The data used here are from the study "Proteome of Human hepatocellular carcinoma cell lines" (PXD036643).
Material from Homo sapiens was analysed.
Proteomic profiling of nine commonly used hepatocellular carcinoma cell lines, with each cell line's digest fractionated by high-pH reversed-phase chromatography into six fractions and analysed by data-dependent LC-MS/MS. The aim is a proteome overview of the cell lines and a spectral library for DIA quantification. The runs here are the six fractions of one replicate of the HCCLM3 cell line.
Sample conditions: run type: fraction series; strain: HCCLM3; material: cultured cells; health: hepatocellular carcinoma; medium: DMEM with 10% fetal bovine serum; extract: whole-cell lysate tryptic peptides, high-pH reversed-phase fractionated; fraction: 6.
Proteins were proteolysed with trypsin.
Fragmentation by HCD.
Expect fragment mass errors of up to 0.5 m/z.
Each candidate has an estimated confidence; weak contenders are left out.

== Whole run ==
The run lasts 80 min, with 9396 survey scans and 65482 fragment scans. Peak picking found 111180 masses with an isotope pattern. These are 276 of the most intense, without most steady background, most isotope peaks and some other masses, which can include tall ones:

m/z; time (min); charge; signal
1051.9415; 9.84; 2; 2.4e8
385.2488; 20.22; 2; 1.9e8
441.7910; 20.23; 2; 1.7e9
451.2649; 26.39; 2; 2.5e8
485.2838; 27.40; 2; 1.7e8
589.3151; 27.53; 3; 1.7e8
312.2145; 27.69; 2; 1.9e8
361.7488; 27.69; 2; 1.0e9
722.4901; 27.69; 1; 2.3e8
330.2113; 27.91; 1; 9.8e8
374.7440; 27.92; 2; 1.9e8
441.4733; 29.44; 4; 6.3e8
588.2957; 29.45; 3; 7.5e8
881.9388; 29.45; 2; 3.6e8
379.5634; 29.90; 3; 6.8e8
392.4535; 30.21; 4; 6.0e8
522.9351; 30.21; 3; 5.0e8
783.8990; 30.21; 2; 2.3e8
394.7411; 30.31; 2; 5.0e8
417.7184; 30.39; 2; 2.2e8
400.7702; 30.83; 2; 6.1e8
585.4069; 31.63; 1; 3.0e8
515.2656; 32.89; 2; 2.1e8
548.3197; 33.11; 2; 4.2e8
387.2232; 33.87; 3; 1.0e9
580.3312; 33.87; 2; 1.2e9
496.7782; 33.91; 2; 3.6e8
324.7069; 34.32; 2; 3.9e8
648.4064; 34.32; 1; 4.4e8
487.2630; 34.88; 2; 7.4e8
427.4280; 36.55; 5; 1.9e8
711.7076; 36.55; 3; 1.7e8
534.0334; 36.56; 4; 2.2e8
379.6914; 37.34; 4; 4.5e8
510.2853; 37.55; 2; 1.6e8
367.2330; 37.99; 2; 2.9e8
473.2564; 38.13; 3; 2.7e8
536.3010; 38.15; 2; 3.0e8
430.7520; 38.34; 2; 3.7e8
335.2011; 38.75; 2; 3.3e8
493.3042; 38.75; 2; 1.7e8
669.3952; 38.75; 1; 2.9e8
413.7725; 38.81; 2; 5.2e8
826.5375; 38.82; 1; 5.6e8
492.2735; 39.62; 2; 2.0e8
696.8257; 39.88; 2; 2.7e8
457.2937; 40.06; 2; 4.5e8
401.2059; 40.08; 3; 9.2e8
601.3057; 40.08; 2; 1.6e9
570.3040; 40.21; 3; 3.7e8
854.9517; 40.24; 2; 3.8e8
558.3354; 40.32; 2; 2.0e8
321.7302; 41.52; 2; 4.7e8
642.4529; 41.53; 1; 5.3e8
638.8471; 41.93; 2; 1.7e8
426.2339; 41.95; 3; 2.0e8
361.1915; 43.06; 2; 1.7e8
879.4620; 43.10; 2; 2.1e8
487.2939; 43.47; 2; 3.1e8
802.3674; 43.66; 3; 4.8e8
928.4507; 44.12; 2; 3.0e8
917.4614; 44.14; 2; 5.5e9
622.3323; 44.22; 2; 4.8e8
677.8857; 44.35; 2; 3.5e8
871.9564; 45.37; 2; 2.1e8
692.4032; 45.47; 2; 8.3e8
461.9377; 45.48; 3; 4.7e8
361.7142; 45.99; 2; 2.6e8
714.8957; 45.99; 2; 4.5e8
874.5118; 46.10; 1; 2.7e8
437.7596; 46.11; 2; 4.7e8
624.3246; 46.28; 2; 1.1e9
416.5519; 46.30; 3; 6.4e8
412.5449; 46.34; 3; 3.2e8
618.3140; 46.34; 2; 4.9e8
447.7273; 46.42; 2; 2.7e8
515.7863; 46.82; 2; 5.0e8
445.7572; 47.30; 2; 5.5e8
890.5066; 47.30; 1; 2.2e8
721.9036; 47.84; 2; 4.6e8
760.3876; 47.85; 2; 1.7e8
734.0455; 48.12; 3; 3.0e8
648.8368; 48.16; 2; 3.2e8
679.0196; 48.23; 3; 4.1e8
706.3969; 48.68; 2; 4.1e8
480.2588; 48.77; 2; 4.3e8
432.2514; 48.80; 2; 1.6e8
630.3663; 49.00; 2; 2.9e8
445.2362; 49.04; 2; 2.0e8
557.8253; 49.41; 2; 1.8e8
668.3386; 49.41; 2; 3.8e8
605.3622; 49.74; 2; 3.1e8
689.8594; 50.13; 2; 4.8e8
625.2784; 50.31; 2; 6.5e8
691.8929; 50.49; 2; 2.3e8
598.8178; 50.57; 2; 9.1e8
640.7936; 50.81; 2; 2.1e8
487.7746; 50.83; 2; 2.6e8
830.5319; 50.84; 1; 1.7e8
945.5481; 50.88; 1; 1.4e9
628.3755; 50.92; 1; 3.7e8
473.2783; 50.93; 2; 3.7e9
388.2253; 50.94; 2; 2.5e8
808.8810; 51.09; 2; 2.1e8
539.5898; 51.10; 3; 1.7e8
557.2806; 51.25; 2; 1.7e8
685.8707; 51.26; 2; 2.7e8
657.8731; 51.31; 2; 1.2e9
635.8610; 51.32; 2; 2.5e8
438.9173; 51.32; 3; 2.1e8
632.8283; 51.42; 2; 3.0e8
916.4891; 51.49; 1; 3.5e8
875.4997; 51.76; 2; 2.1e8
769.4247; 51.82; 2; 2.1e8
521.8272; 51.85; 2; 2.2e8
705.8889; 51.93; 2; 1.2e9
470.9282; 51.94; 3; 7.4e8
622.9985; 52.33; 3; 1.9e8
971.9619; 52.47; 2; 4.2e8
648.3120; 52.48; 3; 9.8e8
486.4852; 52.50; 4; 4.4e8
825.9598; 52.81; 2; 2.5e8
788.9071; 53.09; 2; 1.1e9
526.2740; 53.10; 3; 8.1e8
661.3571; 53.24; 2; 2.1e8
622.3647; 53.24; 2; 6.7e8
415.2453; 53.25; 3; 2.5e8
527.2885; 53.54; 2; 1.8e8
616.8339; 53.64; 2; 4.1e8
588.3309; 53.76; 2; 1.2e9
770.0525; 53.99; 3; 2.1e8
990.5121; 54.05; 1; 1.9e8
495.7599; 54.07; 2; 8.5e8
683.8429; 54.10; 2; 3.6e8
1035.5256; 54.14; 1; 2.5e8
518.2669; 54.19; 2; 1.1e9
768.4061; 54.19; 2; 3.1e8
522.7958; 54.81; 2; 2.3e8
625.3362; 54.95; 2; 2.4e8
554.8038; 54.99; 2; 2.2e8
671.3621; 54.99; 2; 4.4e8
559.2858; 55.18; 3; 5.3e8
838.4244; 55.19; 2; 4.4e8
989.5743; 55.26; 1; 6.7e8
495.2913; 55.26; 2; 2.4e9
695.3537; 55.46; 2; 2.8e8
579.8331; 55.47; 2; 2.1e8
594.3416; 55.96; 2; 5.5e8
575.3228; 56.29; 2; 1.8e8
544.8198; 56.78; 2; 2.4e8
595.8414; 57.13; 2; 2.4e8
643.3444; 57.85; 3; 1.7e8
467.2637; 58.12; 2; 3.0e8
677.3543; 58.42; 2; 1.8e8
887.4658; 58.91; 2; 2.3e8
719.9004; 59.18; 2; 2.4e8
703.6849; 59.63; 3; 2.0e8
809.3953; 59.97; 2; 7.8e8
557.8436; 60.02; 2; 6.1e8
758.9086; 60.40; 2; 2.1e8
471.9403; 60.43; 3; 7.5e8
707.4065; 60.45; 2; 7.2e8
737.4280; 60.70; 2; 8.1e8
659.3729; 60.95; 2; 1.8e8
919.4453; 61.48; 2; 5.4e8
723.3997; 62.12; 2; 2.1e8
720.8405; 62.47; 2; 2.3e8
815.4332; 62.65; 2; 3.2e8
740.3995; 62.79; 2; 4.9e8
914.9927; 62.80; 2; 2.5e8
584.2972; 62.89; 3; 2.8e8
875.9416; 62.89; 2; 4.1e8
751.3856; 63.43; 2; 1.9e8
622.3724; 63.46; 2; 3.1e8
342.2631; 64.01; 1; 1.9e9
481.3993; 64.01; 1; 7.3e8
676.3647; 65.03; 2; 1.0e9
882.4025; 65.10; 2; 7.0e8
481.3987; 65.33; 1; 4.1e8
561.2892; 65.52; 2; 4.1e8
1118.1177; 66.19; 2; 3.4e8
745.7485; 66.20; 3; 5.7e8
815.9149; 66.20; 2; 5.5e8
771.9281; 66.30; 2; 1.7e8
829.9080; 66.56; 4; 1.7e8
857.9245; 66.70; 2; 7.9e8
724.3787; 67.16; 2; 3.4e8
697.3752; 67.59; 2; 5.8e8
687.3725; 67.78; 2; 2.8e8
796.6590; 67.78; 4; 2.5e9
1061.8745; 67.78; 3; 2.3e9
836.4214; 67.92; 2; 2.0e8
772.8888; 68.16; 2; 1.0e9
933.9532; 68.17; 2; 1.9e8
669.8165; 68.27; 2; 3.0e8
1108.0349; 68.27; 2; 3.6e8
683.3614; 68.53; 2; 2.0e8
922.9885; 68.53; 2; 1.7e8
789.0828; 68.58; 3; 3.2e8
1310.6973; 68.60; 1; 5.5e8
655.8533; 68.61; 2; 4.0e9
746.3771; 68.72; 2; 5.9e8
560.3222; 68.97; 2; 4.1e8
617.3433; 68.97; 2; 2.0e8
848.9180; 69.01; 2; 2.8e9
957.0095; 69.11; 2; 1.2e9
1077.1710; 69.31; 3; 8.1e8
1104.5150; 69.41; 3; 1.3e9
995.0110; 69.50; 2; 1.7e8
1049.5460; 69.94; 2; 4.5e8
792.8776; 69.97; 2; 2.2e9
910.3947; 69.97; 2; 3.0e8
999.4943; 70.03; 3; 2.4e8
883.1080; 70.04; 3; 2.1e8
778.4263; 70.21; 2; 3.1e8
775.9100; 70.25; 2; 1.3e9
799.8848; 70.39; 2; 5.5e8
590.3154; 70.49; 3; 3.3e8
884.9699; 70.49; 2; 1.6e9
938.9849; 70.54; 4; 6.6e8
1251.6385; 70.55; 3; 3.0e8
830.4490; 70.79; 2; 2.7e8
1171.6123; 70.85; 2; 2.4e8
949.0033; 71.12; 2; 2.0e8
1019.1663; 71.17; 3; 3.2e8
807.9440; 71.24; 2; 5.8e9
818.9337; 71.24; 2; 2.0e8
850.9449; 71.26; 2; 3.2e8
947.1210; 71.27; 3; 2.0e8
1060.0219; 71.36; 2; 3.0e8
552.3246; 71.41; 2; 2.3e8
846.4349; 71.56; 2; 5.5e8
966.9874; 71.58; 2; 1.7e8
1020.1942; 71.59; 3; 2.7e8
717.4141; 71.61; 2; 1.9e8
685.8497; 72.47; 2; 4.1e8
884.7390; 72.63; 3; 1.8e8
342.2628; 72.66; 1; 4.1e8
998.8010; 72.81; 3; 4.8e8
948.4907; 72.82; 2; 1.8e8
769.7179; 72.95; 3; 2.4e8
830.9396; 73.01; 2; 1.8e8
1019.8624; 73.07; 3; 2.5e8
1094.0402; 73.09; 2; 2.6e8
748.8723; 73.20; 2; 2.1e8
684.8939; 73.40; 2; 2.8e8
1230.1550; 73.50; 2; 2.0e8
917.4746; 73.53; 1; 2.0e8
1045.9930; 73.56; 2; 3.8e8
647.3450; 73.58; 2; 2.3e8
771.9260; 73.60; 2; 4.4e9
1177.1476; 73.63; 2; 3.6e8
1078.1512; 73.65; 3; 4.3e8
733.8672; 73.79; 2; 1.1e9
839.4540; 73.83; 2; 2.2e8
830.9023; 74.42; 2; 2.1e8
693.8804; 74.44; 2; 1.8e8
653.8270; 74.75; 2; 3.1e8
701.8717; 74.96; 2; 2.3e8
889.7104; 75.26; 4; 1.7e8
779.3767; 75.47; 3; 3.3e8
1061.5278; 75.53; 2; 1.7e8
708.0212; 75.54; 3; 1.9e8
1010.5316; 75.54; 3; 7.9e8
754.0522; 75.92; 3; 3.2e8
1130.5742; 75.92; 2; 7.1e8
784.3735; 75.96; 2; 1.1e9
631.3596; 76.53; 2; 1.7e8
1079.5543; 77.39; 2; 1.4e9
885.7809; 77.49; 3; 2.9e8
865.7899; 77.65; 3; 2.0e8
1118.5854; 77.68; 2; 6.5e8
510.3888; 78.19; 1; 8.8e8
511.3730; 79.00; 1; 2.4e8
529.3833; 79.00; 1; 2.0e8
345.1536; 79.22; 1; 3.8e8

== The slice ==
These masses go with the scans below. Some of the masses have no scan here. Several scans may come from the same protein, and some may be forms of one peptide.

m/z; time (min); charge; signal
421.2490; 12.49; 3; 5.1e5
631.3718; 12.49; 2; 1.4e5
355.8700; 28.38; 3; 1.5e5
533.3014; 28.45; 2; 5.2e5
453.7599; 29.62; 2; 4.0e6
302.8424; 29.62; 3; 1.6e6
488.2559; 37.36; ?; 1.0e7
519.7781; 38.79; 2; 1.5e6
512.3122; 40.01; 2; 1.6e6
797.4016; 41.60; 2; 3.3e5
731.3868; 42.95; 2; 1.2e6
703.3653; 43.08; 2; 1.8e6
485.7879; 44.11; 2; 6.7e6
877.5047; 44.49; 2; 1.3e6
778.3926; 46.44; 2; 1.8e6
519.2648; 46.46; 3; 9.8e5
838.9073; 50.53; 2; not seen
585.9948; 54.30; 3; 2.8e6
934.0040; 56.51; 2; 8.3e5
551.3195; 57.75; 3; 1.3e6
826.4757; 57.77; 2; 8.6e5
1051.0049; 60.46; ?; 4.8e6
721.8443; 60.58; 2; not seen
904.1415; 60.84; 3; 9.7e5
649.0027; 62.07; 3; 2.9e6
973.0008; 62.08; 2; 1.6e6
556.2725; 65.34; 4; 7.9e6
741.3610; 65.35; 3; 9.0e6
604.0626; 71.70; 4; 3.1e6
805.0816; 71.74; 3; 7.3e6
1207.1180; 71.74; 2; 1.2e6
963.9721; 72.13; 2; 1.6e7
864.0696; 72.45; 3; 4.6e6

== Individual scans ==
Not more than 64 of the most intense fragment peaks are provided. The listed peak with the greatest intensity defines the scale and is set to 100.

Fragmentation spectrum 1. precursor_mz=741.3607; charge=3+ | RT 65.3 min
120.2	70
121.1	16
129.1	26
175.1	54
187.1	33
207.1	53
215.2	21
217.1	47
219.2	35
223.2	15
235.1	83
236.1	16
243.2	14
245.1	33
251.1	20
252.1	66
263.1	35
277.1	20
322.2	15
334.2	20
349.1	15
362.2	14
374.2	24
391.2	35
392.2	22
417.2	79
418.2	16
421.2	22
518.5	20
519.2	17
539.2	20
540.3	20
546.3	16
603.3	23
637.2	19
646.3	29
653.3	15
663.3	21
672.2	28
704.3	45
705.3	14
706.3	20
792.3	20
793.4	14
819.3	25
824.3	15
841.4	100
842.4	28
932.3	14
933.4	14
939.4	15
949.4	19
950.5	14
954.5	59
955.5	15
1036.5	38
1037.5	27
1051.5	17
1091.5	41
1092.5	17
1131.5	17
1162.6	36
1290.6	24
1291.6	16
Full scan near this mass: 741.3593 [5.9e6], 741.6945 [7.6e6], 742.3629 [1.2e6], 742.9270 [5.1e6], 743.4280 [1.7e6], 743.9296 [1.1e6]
Assignments:
| m/z | ion |
|---|---|
| 120.2 | immonium F |
| 175.1 | y1+ |
| 252.1 | b2+ |
| 417.2 | y3+ |
| 418.2 | y3+ isotope |
| 421.2 | y7++ |
| 539.2 | b5-H2O+ |
| 546.3 | y9++ |
| 603.3 | y5+ |
| 646.3 | y11++ |
| 672.2 | b6+ |
| 704.3 | y6+ |
| 705.3 | y6+ isotope |
| 819.3 | b7+ |
| 824.3 | y7-NH3+ or y14-H2O++ |
| 841.4 | y7+ |
| 842.4 | y7+ isotope |
| 932.3 | b8+ |
| 933.4 | y16-H2O++ |
| 954.5 | y8+ |
| 955.5 | y8+ isotope |
| 1091.5 | y9+ |
| 1092.5 | y9+ isotope |
| 1131.5 | b10+ |
| 1162.6 | y10+ |
| 1290.6 | y11+ |
| 1291.6 | y11+ isotope |
Peptide call: HNSFADFLQAHLHTADLER (prob. 99%)

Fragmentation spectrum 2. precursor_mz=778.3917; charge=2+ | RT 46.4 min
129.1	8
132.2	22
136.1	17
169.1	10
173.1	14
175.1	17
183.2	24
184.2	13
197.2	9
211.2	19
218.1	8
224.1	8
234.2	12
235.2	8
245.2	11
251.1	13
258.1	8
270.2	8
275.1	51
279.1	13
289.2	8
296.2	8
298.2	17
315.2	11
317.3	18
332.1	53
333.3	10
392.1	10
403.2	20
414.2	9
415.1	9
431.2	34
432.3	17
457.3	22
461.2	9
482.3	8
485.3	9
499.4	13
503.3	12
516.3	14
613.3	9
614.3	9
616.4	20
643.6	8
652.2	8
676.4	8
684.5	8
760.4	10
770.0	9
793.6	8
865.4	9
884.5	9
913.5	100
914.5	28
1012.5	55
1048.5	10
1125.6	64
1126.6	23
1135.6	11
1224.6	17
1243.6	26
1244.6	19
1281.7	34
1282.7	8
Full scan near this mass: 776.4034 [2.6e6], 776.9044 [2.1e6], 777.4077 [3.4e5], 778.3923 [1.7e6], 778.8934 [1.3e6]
Assignments:
| m/z | ion |
|---|---|
| 175.1 | y1+ |
| 245.2 | y2-NH3+ |
| 258.1 | b2-NH3+ |
| 275.1 | b2+ |
| 332.1 | b3+ |
| 403.2 | a4+ |
| 414.2 | b4-NH3+ |
| 431.2 | b4+ |
| 457.3 | y8++ |
| 485.3 | y5-H2O+ |
| 503.3 | y5+ |
| 516.3 | a5+ |
| 616.4 | y6+ |
| 913.5 | y8+ |
| 914.5 | y8+ isotope |
| 1012.5 | y9+ |
| 1125.6 | y10+ |
| 1126.6 | y10+ isotope |
| 1224.6 | y11+ |
| 1281.7 | y12+ |
| 1282.7 | y12+ isotope |
Peptide call: NC(cam)GVLVHC(cam)LAGISR (prob. 99%)

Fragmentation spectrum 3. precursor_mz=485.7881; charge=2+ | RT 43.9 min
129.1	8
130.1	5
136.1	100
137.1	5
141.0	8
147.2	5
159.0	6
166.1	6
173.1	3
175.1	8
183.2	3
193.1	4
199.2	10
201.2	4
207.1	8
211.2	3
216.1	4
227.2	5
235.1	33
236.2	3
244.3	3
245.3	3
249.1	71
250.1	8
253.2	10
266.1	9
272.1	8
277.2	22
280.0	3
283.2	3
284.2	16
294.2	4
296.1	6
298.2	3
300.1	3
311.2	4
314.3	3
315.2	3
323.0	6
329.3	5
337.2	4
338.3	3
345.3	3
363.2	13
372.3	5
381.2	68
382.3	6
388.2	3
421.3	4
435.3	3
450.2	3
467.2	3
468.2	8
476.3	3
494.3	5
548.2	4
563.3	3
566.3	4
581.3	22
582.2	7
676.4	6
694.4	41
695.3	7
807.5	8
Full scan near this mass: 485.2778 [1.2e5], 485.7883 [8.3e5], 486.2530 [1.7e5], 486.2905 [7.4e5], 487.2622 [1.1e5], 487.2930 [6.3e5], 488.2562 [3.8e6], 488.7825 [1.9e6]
Assignments:
| m/z | ion |
|---|---|
| 129.1 | y1-H2O+ |
| 147.2 | y1+ |
| 249.1 | a2+ |
| 266.1 | y2-H2O+ |
| 277.2 | b2+ |
| 284.2 | y2+ |
| 363.2 | y3-H2O+ |
| 381.2 | y3+ |
| 382.3 | y3+ isotope |
| 494.3 | y4+ |
| 563.3 | y5-H2O+ |
| 581.3 | y5+ |
| 582.2 | y5+ isotope |
| 676.4 | y6-H2O+ |
| 694.4 | y6+ |
| 695.3 | y6+ isotope |
| 807.5 | y7+ |
Peptide call: YLLSLPHK (prob. 99%)

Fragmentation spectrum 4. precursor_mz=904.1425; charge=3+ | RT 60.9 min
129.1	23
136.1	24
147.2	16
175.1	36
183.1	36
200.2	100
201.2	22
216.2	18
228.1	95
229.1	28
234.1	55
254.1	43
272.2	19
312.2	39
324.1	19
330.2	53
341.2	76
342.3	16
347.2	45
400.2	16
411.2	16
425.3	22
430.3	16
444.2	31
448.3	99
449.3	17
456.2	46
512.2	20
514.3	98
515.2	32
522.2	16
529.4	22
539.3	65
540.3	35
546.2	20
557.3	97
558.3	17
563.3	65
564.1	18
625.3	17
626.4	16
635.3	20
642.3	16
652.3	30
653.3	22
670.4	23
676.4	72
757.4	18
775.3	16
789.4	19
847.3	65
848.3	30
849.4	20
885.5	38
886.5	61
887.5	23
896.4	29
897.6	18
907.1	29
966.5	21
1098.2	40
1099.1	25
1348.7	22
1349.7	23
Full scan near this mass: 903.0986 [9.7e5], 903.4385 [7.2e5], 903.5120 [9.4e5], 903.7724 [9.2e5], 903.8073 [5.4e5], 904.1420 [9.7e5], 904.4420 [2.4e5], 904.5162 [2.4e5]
Assignments:
| m/z | ion |
|---|---|
| 175.1 | y1+ |
| 200.2 | a2+ |
| 228.1 | b2+ |
| 324.1 | b3-NH3+ |
| 341.2 | b3+ |
| 444.2 | y7++ |
| 514.3 | y4-H2O+ |
| 515.2 | y4-H2O+ isotope |
| 539.3 | b5-NH3+ |
| 757.4 | y6-NH3+ |
| 907.1 | y15++ |
Peptide call: QVLNTQDVQDVQNVQNILEMLLR (prob. 55%)

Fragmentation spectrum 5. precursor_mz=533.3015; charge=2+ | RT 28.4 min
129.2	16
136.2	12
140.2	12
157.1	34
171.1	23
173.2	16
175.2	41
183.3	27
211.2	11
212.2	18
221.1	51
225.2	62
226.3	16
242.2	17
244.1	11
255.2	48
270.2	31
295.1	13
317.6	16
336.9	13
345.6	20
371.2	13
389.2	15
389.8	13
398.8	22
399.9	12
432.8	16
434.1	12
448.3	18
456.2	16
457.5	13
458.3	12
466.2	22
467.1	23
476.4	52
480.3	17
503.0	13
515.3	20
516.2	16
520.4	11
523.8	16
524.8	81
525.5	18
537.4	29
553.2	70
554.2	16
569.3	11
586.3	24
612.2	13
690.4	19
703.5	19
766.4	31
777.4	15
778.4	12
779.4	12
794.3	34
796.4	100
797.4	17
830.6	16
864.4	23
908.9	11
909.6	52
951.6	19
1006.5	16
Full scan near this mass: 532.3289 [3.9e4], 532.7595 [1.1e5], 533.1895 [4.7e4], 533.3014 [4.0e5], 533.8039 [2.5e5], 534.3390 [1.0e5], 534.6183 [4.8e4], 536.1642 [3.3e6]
Assignments:
| m/z | ion |
|---|---|
| 129.2 | a1+ |
| 157.1 | y1-H2O+ |
| 175.2 | y1+ |
| 242.2 | a2+ |
| 255.2 | y2-NH3+ |
| 270.2 | b2+ |
| 398.8 | y7++ |
| 480.3 | b4+ |
| 520.4 | b5-NH3+ |
| 524.8 | parent-H2O++ |
| 537.4 | b5+ |
| 569.3 | y5-NH3+ |
| 586.3 | y5+ |
| 777.4 | b7-NH3+ |
| 779.4 | y7-NH3+ |
| 794.3 | b7+ |
| 796.4 | y7+ |
| 797.4 | y7+ isotope |
| 909.6 | y8+ |
Peptide call: RLPLGPC(cam)PR (prob. 99%)

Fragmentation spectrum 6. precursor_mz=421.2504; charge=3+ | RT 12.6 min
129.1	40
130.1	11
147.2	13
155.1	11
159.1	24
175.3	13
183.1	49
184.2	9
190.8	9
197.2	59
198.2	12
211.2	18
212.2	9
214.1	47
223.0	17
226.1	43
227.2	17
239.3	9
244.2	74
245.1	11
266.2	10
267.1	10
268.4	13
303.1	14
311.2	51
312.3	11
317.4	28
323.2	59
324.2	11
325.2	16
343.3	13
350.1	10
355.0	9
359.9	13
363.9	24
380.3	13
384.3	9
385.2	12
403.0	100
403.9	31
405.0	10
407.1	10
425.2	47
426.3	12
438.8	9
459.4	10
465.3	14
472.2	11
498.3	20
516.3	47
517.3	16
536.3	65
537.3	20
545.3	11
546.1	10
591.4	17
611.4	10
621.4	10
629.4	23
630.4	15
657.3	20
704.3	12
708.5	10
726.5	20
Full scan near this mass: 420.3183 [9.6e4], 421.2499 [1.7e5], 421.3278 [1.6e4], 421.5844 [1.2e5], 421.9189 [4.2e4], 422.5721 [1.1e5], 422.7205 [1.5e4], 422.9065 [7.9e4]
Assignments:
| m/z | ion |
|---|---|
| 129.1 | y1-H2O+ |
| 147.2 | y1+ |
| 214.1 | b2+ |
| 226.1 | y2-H2O+ |
| 244.2 | y2+ |
| 311.2 | b3+ |
| 317.4 | b6++ |
| 363.9 | y8++ |
| 385.2 | y4-NH3+ |
| 459.4 | b10++ or y5+ |
| 516.3 | y6+ |
| 517.3 | y6+ isotope |
| 536.3 | b5+ |
| 537.3 | b5+ isotope |
| 629.4 | y7+ |
| 726.5 | y8+ |
Peptide call: GRPPKPLGGGTPK (prob. 99%)

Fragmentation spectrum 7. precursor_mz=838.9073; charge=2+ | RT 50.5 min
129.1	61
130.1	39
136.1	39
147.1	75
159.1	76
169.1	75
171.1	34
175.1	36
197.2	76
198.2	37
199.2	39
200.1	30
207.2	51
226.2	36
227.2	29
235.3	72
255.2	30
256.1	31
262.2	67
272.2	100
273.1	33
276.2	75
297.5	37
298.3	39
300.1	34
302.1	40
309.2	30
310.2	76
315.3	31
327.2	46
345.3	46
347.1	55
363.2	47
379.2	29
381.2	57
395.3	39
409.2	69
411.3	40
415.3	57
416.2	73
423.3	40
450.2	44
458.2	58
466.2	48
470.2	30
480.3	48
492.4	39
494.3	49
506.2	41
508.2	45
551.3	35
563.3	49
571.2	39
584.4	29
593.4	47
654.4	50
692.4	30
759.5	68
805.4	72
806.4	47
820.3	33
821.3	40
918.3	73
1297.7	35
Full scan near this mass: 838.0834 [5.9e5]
Assignments:
| m/z | ion |
|---|---|
| 147.1 | y1+ |
| 207.2 | a2+ |
| 235.3 | b2+ |
| 262.2 | y2+ |
| 363.2 | y3+ |
| 450.2 | y4+ |
| 508.2 | b4+ |
| 563.3 | y5+ |
| 759.5 | y7+ |
| 805.4 | b6+ |
| 806.4 | b6+ isotope |
Peptide call: YALC(cam)HC(cam)LPVLSTDK (prob. 99%)

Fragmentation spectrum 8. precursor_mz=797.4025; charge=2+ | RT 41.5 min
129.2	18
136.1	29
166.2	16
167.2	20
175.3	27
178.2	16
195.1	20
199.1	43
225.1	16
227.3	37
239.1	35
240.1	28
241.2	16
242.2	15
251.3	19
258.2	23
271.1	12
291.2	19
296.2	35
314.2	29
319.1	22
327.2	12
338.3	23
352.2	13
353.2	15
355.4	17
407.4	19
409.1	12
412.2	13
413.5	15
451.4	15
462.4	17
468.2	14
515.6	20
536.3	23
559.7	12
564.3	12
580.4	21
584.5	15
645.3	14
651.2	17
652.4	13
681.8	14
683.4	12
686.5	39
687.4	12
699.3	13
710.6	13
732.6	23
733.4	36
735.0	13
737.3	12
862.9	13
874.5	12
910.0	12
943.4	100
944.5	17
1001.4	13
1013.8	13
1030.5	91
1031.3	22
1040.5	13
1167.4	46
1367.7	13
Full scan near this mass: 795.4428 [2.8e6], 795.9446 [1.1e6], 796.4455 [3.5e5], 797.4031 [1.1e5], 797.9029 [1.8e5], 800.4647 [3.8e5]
Assignments:
| m/z | ion |
|---|---|
| 136.1 | immonium Y |
| 175.3 | y1+ |
| 199.1 | a2+ |
| 227.3 | b2+ |
| 296.2 | b3-H2O+ |
| 314.2 | b3+ |
| 319.1 | y3+ |
| 536.3 | a5+ |
| 564.3 | b5+ |
| 584.5 | y10++ |
| 645.3 | y5+ |
| 651.2 | b6+ |
| 710.6 | b13++ |
| 943.4 | y8+ |
| 944.5 | y8+ isotope |
| 1030.5 | y9+ |
| 1031.3 | y9+ isotope |
| 1167.4 | y10+ |
| 1367.7 | y12+ |
Peptide call: LLSLHSPNSYYGSR (prob. 99%)

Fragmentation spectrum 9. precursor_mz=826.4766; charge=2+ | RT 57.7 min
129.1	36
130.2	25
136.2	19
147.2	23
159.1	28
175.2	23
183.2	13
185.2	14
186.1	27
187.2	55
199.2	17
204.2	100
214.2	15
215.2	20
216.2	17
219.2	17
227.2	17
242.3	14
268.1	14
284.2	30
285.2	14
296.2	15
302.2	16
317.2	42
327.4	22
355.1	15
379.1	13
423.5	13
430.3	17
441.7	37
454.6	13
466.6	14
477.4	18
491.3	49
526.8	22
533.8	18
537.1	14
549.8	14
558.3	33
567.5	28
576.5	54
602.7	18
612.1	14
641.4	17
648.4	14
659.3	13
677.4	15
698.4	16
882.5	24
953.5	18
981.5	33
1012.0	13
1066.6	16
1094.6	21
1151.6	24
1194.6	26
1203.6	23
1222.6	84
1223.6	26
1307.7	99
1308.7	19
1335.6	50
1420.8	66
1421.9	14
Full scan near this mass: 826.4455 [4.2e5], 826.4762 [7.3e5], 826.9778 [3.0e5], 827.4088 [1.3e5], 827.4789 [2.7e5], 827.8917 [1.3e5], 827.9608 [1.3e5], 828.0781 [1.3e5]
Assignments:
| m/z | ion |
|---|---|
| 129.1 | y1-H2O+ |
| 147.2 | y1+ |
| 186.1 | y2-H2O+ |
| 199.2 | b2-NH3+ |
| 204.2 | y2+ |
| 317.2 | y3+ or a3+ |
| 430.3 | y4+ |
| 441.7 | b8++ |
| 491.3 | b9++ |
| 558.3 | b5+ or y6+ |
| 576.5 | b11++ |
| 612.1 | b12++ |
| 882.5 | b8+ |
| 981.5 | b9+ |
| 1094.6 | y11+ or b10+ |
| 1151.6 | b11+ |
| 1222.6 | b12+ |
| 1223.6 | b12+ isotope |
| 1307.7 | y13+ |
| 1308.7 | y13+ isotope |
| 1335.6 | b13+ |
Peptide call: SQEGRPVQVIGALIGK (prob. 99%)

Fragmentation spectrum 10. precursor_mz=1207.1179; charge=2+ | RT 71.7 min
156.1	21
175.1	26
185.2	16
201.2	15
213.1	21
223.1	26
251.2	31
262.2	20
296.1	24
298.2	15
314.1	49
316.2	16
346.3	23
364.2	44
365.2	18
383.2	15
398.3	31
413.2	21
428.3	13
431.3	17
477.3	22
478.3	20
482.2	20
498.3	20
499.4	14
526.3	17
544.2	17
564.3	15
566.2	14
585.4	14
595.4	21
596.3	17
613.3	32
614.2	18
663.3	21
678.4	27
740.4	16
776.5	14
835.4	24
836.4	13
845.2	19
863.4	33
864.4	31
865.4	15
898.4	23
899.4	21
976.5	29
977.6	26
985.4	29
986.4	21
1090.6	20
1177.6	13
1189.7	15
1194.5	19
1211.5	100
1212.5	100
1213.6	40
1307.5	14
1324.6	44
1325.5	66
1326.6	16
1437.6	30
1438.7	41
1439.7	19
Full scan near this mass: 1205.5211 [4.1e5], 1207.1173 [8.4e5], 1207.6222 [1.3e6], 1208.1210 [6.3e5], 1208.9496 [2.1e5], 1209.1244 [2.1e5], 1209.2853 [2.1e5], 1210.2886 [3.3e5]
Assignments:
| m/z | ion |
|---|---|
| 175.1 | y1+ |
| 262.2 | y2+ |
| 298.2 | b3+ |
| 413.2 | b4+ |
| 595.4 | b6-H2O+ |
| 613.3 | b6+ |
| 863.4 | b8+ |
| 898.4 | y8+ |
| 976.5 | b9+ |
| 985.4 | y9+ |
| 986.4 | y9+ isotope |
| 1211.5 | y11+ |
| 1307.5 | y12-NH3+ |
| 1324.6 | y12+ |
| 1437.6 | y13+ |
Peptide call: ISPDTVLHLILPESPGSHEESR (prob. 99%)

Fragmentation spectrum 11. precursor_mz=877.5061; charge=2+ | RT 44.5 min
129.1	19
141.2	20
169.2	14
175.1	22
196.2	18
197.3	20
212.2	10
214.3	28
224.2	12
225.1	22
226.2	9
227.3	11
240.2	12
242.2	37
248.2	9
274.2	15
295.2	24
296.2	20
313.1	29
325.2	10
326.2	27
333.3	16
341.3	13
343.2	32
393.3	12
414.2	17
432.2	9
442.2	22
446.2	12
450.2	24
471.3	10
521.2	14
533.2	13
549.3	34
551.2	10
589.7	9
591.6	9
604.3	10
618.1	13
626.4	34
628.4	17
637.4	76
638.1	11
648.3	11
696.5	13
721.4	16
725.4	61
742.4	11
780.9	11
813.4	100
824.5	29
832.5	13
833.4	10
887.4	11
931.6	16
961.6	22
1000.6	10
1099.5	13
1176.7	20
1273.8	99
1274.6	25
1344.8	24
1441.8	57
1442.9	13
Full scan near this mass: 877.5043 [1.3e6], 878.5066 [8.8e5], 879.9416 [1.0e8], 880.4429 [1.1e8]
Assignments:
| m/z | ion |
|---|---|
| 175.1 | y1+ |
| 214.3 | a2+ |
| 224.2 | b2-H2O+ |
| 225.1 | b2-NH3+ |
| 242.2 | b2+ |
| 295.2 | b3-H2O+ |
| 313.1 | b3+ |
| 325.2 | y3-H2O+ |
| 326.2 | y3-NH3+ |
| 343.2 | y3+ |
| 393.3 | b4-NH3+ |
| 442.2 | y4+ |
| 626.4 | y6+ |
| 637.4 | y13++ |
| 721.4 | y15++ |
| 725.4 | y7+ |
| 813.4 | y17++ |
| 824.5 | y8+ |
| 961.6 | y9+ |
| 1176.7 | y12+ |
| 1273.8 | y13+ |
| 1274.6 | y13+ isotope |
| 1344.8 | y14+ |
| 1441.8 | y15+ |
| 1442.9 | y15+ isotope |
Peptide call: QLAPAPGGTHVVALVPAR (prob. 99%)

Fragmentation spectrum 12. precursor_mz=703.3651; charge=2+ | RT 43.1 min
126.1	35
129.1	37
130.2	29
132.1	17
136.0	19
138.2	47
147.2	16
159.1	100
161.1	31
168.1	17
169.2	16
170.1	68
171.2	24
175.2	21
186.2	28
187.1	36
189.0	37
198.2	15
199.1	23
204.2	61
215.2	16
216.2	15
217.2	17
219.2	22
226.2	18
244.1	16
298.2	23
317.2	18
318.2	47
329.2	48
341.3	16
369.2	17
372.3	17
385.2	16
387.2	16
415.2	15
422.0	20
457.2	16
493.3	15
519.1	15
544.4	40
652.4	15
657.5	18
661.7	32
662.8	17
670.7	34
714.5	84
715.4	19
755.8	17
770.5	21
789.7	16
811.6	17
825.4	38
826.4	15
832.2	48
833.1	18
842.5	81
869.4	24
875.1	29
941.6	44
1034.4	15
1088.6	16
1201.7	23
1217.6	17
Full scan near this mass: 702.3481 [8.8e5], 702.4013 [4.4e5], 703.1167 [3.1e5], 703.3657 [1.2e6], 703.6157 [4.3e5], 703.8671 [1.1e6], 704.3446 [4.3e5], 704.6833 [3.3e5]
Assignments:
| m/z | ion |
|---|---|
| 161.1 | a2+ |
| 175.2 | y1+ |
| 189.0 | b2+ |
| 215.2 | y2-NH3+ |
| 318.2 | b3+ |
| 329.2 | y3+ |
| 422.0 | y8++ |
| 457.2 | y4+ |
| 544.4 | y5+ |
| 657.5 | y6+ |
| 714.5 | y7+ |
| 715.4 | y7+ isotope |
| 842.5 | y8+ |
| 941.6 | y9+ |
| 1088.6 | y10+ |
| 1217.6 | y11+ |
Peptide call: GMEFVQGLSKPGR (prob. 99%)

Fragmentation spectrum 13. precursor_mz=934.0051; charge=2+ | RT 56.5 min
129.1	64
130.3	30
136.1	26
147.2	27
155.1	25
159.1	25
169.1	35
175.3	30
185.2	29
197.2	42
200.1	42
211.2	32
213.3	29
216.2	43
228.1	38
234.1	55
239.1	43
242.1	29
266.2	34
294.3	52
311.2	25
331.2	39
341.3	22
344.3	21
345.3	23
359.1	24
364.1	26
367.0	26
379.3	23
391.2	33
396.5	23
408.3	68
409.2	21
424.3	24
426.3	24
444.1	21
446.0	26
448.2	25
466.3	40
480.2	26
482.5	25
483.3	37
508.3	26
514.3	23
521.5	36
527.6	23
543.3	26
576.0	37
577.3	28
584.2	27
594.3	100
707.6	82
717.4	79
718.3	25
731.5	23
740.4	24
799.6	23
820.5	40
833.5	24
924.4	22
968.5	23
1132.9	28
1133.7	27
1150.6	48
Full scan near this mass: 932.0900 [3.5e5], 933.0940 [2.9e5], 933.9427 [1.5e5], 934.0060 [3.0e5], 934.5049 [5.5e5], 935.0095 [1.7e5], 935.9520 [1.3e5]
Assignments:
| m/z | ion |
|---|---|
| 129.1 | y1-H2O+ |
| 147.2 | y1+ |
| 200.1 | a2+ |
| 211.2 | b2-NH3+ |
| 228.1 | b2+ |
| 294.3 | y2+ |
| 311.2 | b3-H2O+ |
| 408.3 | y3+ |
| 409.2 | y3+ isotope |
| 448.2 | b4-H2O+ |
| 466.3 | b4+ |
| 521.5 | y4+ |
| 576.0 | b10++ |
| 577.3 | b5-NH3+ |
| 594.3 | b5+ |
| 707.6 | b6+ |
| 717.4 | y6+ |
| 718.3 | y6+ isotope |
| 820.5 | b7+ |
| 1150.6 | b10+ |
Peptide call: NLTHQIINTDPVINFK (prob. 99%)

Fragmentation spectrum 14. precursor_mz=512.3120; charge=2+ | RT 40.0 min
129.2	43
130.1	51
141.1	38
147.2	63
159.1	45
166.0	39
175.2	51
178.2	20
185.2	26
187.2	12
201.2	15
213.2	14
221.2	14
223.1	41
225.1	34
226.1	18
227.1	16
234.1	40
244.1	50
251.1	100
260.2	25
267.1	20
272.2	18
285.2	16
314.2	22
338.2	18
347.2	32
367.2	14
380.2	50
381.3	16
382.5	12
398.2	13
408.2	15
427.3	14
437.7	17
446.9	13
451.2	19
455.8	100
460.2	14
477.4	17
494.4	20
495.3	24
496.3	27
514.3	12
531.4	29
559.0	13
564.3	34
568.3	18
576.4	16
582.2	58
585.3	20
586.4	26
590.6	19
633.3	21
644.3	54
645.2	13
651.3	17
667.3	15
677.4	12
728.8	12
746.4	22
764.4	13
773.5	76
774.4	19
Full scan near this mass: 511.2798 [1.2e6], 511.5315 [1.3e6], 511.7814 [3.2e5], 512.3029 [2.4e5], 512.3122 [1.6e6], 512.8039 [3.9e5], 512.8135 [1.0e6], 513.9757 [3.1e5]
Assignments:
| m/z | ion |
|---|---|
| 147.2 | y1+ |
| 223.1 | a2+ |
| 251.1 | b2+ |
| 260.2 | y2+ |
| 347.2 | y3+ |
| 380.2 | b3+ |
| 381.3 | b3+ isotope |
| 455.8 | y8++ |
| 460.2 | y4+ |
| 514.3 | y5-NH3+ |
| 531.4 | y5+ |
| 564.3 | b5+ |
| 644.3 | y6+ |
| 645.2 | y6+ isotope |
| 677.4 | b6+ |
| 746.4 | b7-H2O+ |
| 764.4 | b7+ |
| 773.5 | y7+ |
| 774.4 | y7+ isotope |
Peptide call: LHEIALSIK (prob. 99%)

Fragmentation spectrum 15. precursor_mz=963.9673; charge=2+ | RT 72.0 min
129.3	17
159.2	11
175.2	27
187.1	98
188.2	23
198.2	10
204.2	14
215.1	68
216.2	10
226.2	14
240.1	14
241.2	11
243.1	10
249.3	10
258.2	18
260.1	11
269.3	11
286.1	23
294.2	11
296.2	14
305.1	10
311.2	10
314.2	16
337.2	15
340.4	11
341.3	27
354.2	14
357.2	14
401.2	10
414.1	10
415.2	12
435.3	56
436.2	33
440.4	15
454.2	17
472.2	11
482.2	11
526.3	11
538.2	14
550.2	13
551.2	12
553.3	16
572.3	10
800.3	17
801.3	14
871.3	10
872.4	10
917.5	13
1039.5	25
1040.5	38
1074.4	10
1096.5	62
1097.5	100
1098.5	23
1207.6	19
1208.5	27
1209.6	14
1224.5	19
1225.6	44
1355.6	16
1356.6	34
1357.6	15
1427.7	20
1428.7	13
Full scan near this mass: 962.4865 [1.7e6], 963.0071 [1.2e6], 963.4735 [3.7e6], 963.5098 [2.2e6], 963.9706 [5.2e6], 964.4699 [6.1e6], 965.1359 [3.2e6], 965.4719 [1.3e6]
Assignments:
| m/z | ion |
|---|---|
| 175.2 | y1+ |
| 187.1 | a2+ |
| 215.1 | b2+ |
| 286.1 | a3+ |
| 296.2 | b3-H2O+ |
| 314.2 | b3+ |
| 357.2 | a4+ |
| 435.3 | y3+ |
| 472.2 | a5+ |
| 482.2 | b5-H2O+ |
| 550.2 | y4+ |
| 553.3 | b6-H2O+ |
| 800.3 | y6+ |
| 871.3 | y7+ or b9-NH3+ |
| 1039.5 | y9+ or b11-NH3+ |
| 1096.5 | y10+ |
| 1207.6 | y11-H2O+ |
| 1208.5 | y11-NH3+ |
| 1209.6 | y11-NH3+ isotope |
| 1225.6 | y11+ |
| 1356.6 | y12+ |
| 1357.6 | y12+ isotope |
| 1427.7 | y13+ |
| 1428.7 | y13+ isotope |
Peptide call: TIVADAMQ(deam)GPAAYSDLFR (prob. 85%)

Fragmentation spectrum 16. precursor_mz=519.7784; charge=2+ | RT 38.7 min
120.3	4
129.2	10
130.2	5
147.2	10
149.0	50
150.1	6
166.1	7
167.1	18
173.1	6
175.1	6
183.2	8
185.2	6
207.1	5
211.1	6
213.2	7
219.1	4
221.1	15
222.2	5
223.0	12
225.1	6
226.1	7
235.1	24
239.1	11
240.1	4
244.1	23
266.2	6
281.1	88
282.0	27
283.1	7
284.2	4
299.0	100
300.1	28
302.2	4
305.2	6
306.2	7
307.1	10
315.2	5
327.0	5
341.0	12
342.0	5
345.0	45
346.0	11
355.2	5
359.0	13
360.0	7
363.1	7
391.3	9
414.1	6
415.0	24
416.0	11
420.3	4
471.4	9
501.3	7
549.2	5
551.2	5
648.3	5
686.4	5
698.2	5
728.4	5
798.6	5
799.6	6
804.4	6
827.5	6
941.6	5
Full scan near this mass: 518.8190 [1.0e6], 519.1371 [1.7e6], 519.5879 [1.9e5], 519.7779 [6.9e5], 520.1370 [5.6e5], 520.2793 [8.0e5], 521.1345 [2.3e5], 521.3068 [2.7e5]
Assignments:
| m/z | ion |
|---|---|
| 120.3 | immonium F |
| 129.2 | y1-H2O+ |
| 147.2 | y1+ |
| 207.1 | a2+ |
| 226.1 | y2-H2O+ |
| 235.1 | b2+ |
| 244.1 | y2+ |
| 345.0 | b3-H2O+ |
| 363.1 | b3+ |
| 391.3 | y3+ |
| 471.4 | y7++ |
| 549.2 | b4+ |
| 648.3 | b5+ |
| 804.4 | y6+ |
| 941.6 | y7+ |
Peptide call: PHQWVFPK (prob. 99%)

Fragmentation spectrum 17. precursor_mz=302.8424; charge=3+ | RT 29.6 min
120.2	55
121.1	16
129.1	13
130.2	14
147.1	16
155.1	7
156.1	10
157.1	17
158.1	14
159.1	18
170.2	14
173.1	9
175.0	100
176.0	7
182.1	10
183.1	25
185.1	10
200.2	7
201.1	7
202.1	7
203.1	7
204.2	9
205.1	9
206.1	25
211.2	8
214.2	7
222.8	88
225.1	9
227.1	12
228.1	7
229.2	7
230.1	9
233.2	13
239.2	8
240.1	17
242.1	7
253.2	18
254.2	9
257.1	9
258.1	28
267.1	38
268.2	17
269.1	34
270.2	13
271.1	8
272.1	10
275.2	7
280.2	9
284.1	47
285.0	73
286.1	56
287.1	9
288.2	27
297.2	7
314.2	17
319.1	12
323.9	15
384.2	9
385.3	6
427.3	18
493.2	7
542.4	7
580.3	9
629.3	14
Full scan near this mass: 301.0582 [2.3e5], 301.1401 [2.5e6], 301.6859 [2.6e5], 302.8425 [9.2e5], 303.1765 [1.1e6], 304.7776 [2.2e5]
Assignments:
| m/z | ion |
|---|---|
| 120.2 | immonium F |
| 175.0 | y1+ |
| 222.8 | y3++ |
| 233.2 | a2+ |
| 323.9 | y5++ |
| 427.3 | y3-NH3+ |
Peptide call: FLSDLRR (prob. 95%)

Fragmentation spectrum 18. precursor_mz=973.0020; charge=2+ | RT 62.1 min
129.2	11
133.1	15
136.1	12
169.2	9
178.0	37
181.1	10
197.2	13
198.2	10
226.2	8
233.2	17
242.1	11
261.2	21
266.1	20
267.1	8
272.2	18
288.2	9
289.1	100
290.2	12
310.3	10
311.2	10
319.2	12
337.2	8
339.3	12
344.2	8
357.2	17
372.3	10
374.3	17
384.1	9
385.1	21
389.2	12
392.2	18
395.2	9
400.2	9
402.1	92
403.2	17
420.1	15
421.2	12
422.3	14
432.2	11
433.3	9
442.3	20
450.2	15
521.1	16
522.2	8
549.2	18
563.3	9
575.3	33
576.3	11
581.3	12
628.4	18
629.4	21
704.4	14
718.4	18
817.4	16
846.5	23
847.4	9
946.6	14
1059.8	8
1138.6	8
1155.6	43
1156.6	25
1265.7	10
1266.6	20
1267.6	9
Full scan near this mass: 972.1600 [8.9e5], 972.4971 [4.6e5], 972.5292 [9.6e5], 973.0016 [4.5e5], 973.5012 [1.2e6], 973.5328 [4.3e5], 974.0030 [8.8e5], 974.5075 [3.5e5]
Assignments:
| m/z | ion |
|---|---|
| 129.2 | y1-H2O+ |
| 136.1 | immonium Y |
| 261.2 | a2+ |
| 289.1 | b2+ |
| 310.3 | y2+ |
| 384.1 | b3-H2O+ |
| 385.1 | b3-NH3+ |
| 402.1 | b3+ |
| 403.2 | b3+ isotope |
| 420.1 | y3-H2O+ |
| 549.2 | b4+ |
| 575.3 | y4+ |
| 576.3 | y4+ isotope |
| 704.4 | y5+ |
| 817.4 | y6+ |
| 1155.6 | y10+ |
| 1156.6 | y10+ isotope |
| 1265.7 | y11-H2O+ |
| 1266.6 | y11-NH3+ |
| 1267.6 | y11-NH3+ isotope |
Peptide call: C(cam)QLFIQPAGILEHQYK (prob. 99%)

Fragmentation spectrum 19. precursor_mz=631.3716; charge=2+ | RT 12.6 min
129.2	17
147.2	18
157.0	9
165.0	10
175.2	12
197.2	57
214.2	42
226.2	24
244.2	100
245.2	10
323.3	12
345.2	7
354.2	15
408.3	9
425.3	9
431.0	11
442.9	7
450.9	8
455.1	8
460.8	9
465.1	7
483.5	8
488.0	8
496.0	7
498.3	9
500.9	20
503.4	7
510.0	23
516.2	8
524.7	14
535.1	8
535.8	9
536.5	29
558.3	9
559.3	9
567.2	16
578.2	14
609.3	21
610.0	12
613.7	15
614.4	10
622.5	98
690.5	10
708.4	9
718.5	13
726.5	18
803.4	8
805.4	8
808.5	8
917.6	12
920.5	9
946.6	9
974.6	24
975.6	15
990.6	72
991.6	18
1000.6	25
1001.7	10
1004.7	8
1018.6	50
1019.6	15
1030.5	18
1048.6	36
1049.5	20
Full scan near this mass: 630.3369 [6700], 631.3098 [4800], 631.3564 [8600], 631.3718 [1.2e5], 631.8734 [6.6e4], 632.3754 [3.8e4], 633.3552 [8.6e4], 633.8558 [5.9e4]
The same neutral mass as scan 6, at another charge and at about the same time. The peaks in common include that scan's b2+, b5+, y1+, y2+ and y8+.
Assignments:
| m/z | ion |
|---|---|
| 129.2 | y1-H2O+ |
| 147.2 | y1+ |
| 197.2 | b2-NH3+ |
| 214.2 | b2+ |
| 226.2 | y2-H2O+ |
| 244.2 | y2+ |
| 345.2 | y3+ |
| 408.3 | b4+ |
| 498.3 | y6-H2O+ |
| 510.0 | b11++ |
| 536.5 | b5+ |
| 622.5 | parent-H2O++ |
| 708.4 | y8-H2O+ |
| 718.5 | a7+ |
| 726.5 | y8+ |
| 803.4 | b8+ |
| 917.6 | b10+ |
| 990.6 | a11+ |
| 1000.6 | b11-H2O+ |
| 1001.7 | b11-H2O+ isotope |
| 1018.6 | b11+ |
| 1019.6 | b11+ isotope |
| 1048.6 | y11+ |
| 1049.5 | y11+ isotope |
Peptide call: GRPPKPLGGGTPK (prob. 99%)

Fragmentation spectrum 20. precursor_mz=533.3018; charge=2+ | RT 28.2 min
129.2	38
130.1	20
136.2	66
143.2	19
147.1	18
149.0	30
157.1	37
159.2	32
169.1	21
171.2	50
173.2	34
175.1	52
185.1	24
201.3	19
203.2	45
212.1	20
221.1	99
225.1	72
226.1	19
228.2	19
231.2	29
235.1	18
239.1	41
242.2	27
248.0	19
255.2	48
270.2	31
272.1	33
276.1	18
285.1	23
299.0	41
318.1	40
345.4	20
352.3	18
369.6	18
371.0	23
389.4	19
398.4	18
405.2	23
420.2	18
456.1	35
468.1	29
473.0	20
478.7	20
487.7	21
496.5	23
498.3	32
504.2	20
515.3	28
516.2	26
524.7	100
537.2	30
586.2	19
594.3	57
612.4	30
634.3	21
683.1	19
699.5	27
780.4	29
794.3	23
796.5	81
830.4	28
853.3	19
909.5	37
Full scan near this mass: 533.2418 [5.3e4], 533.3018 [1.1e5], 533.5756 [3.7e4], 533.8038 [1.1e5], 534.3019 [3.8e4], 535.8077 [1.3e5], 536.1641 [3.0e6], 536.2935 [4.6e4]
Same precursor as scan 5 and at about the same time. Recurring here: scan 5's b2+, b7+, y1+, y5+, y7+ and y8+.
Assignments:
| m/z | ion |
|---|---|
| 129.2 | a1+ |
| 157.1 | y1-H2O+ |
| 175.1 | y1+ |
| 242.2 | a2+ |
| 270.2 | b2+ |
| 272.1 | y2+ |
| 586.2 | y5+ |
| 634.3 | b6+ |
| 699.5 | y6+ |
| 794.3 | b7+ |
| 796.5 | y7+ |
| 909.5 | y8+ |
Peptide call: RLPLGPC(cam)PR (prob. 99%)

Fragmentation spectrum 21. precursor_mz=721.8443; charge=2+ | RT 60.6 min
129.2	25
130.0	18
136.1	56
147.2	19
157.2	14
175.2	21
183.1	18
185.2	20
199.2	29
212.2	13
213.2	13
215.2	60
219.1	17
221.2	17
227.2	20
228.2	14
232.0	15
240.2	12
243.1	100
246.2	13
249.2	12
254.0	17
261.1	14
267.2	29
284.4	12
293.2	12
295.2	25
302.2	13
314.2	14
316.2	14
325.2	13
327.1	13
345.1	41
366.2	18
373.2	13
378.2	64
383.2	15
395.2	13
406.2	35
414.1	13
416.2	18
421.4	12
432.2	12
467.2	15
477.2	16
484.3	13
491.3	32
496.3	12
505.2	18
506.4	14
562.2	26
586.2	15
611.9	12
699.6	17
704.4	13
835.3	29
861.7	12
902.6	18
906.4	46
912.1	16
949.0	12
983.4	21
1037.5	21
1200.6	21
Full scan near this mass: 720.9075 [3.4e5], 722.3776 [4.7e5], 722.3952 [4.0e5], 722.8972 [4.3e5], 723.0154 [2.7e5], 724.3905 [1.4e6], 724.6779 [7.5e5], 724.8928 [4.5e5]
Assignments:
| m/z | ion |
|---|---|
| 129.2 | y1-H2O+ |
| 136.1 | immonium Y |
| 147.2 | y1+ |
| 215.2 | a2+ |
| 243.1 | b2+ |
| 378.2 | y3+ or a3+ |
| 406.2 | b3+ |
| 491.3 | y4+ |
| 562.2 | y5+ |
| 835.3 | y7+ |
| 906.4 | y8+ |
| 1037.5 | y9+ |
| 1200.6 | y10+ |
Peptide call: LEYMAIC(cam)ALC(cam)AK (prob. 99%)

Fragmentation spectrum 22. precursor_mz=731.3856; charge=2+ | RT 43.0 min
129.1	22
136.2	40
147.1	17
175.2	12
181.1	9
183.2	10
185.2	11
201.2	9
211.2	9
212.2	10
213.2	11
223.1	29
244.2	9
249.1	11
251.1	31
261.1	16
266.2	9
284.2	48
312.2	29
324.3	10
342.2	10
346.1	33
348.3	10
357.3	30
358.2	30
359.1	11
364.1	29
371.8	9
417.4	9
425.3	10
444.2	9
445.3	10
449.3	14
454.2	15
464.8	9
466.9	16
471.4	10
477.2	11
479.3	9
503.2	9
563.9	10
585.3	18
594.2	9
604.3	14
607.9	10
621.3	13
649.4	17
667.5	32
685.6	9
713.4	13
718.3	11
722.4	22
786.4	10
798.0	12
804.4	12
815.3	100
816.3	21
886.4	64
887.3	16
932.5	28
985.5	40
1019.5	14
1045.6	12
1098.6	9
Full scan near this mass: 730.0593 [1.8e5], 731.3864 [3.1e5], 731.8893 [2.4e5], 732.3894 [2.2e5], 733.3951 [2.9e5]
Assignments:
| m/z | ion |
|---|---|
| 136.2 | immonium Y |
| 175.2 | y1+ |
| 183.2 | b2-H2O+ |
| 201.2 | b2+ |
| 244.2 | y2-H2O+ |
| 342.2 | y3-NH3+ |
| 346.1 | b3-H2O+ |
| 364.1 | b3+ |
| 449.3 | a4+ |
| 477.2 | b4+ |
| 503.2 | y5+ |
| 718.3 | y8+ |
| 722.4 | parent-H2O++ |
| 815.3 | y9+ |
| 816.3 | y9+ isotope |
| 886.4 | y10+ |
| 887.3 | y10+ isotope |
| 985.5 | y11+ |
| 1098.6 | y12+ |
Peptide call: ISYLVAPGSASGPSR (prob. 99%)

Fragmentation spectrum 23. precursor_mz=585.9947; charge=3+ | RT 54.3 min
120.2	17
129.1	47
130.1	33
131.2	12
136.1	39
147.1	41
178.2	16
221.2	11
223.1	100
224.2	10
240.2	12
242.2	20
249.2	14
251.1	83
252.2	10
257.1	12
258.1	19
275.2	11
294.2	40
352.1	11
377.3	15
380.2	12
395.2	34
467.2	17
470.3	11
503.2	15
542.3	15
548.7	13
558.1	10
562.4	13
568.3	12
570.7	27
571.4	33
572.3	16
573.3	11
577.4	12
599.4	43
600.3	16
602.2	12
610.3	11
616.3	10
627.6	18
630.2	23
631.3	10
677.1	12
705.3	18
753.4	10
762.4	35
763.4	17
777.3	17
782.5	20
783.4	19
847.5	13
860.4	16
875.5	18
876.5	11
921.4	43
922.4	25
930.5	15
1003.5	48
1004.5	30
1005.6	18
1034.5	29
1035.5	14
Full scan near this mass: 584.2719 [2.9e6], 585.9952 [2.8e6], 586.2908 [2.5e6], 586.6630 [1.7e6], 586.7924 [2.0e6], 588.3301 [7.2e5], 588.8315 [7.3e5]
Assignments:
| m/z | ion |
|---|---|
| 129.1 | a1+ or y1-H2O+ |
| 136.1 | immonium Y |
| 147.1 | y1+ |
| 242.2 | a2+ |
| 257.1 | y2-H2O+ |
| 258.1 | y2-NH3+ |
| 275.2 | y2+ |
| 377.3 | y6++ |
| 470.3 | b4+ |
| 503.2 | y4+ |
| 599.4 | b5+ |
| 600.3 | b5+ isotope |
| 616.3 | y5+ |
| 627.6 | b10++ |
| 677.1 | b11++ |
| 753.4 | y6+ |
| 762.4 | b6+ |
| 763.4 | b6+ isotope |
| 875.5 | b7+ |
| 876.5 | b7+ isotope |
| 1003.5 | b8+ |
| 1004.5 | b8+ isotope |
Peptide call: RITVEYLQHIVEQK (prob. 99%)

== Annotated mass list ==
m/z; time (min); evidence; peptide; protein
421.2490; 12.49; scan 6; GRPPKPLGGGTPK; PDS5B
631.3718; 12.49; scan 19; GRPPKPLGGGTPK; PDS5B
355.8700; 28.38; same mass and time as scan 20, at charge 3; RLPLGPC(cam)PR; WDR81
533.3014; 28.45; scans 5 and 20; RLPLGPC(cam)PR; WDR81
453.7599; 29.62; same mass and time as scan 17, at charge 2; FLSDLRR; RNF213 (or a close relative)
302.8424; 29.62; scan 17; FLSDLRR; RNF213 (or a close relative)
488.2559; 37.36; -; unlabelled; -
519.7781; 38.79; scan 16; PHQWVFPK; RNF213
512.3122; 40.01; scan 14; LHEIALSIK; DHX9
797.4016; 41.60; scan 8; LLSLHSPNSYYGSR; NBEAL1
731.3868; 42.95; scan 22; ISYLVAPGSASGPSR; WDR81
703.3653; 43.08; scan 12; GMEFVQGLSKPGR; RNF213
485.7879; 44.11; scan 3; YLLSLPHK; MAPK1
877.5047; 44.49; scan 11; QLAPAPGGTHVVALVPAR; WDR81
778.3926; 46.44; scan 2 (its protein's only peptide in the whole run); NC(cam)GVLVHC(cam)LAGISR; DUSP6 (rests on one peptide)
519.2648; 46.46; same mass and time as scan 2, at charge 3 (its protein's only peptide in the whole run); NC(cam)GVLVHC(cam)LAGISR; DUSP6 (rests on one peptide)
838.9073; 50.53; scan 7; YALC(cam)HC(cam)LPVLSTDK; COPS6
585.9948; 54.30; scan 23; RITVEYLQHIVEQK; RNF213
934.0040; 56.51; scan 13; NLTHQIINTDPVINFK; NBEAL1
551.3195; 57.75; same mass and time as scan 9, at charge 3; SQEGRPVQVIGALIGK; COPS6
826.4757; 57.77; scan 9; SQEGRPVQVIGALIGK; COPS6
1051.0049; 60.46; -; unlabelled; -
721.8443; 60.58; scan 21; LEYMAIC(cam)ALC(cam)AK; PDS5B
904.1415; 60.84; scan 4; QVLNTQDVQDVQNVQNILEMLLR (uncertain); RNF213, if the peptide is right
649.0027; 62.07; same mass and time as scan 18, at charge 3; C(cam)QLFIQPAGILEHQYK; VPS13C
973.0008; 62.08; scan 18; C(cam)QLFIQPAGILEHQYK; VPS13C
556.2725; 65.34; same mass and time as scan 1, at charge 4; HNSFADFLQAHLHTADLER; RNF213
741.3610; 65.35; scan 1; HNSFADFLQAHLHTADLER; RNF213
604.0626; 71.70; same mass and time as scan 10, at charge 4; ISPDTVLHLILPESPGSHEESR; RNF213
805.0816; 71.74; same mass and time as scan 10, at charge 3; ISPDTVLHLILPESPGSHEESR; RNF213
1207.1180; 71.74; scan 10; ISPDTVLHLILPESPGSHEESR; RNF213
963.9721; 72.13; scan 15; TIVADAMQ(deam)GPAAYSDLFR; RNF213
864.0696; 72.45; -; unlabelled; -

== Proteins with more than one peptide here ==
- Scans 1, 10, 12, 15, 16, 17 and 23: 7 peptides of E3 ubiquitin-protein ligase RNF213 (RNF213, Q63HN8). These scans cover residues 1557-1578, 2432-2438, 2780-2797, 3293-3311, 4288-4308 and 4746-4759 of its 5207 residues. 1 of the peptides could also come from a close relative. Scan 4 may belong here too.
- Scans 5, 11, 20 and 22: 3 peptides of WD repeat-containing protein 81 (WDR81, Q562E7). These scans cover residues 44-61, 70-78 and 1319-1333 of its 1941 residues.
- Scans 6, 19 and 21: 2 peptides of Sister chromatid cohesion protein PDS5 homolog B (PDS5B, Q9NTI5). These scans cover residues 937-948 and 1291-1303 of its 1447 residues.
- Scans 7 and 9: 2 peptides of COP9 signalosome complex subunit 6 (COPS6, Q7L5N1). These scans cover residues 60-75 and 261-274 of its 327 residues.
- Scans 8 and 13: 2 peptides of Neurobeachin-like protein 1 (NBEAL1, Q6ZS30). These scans cover residues 1204-1219 and 1979-1992 of its 2694 residues.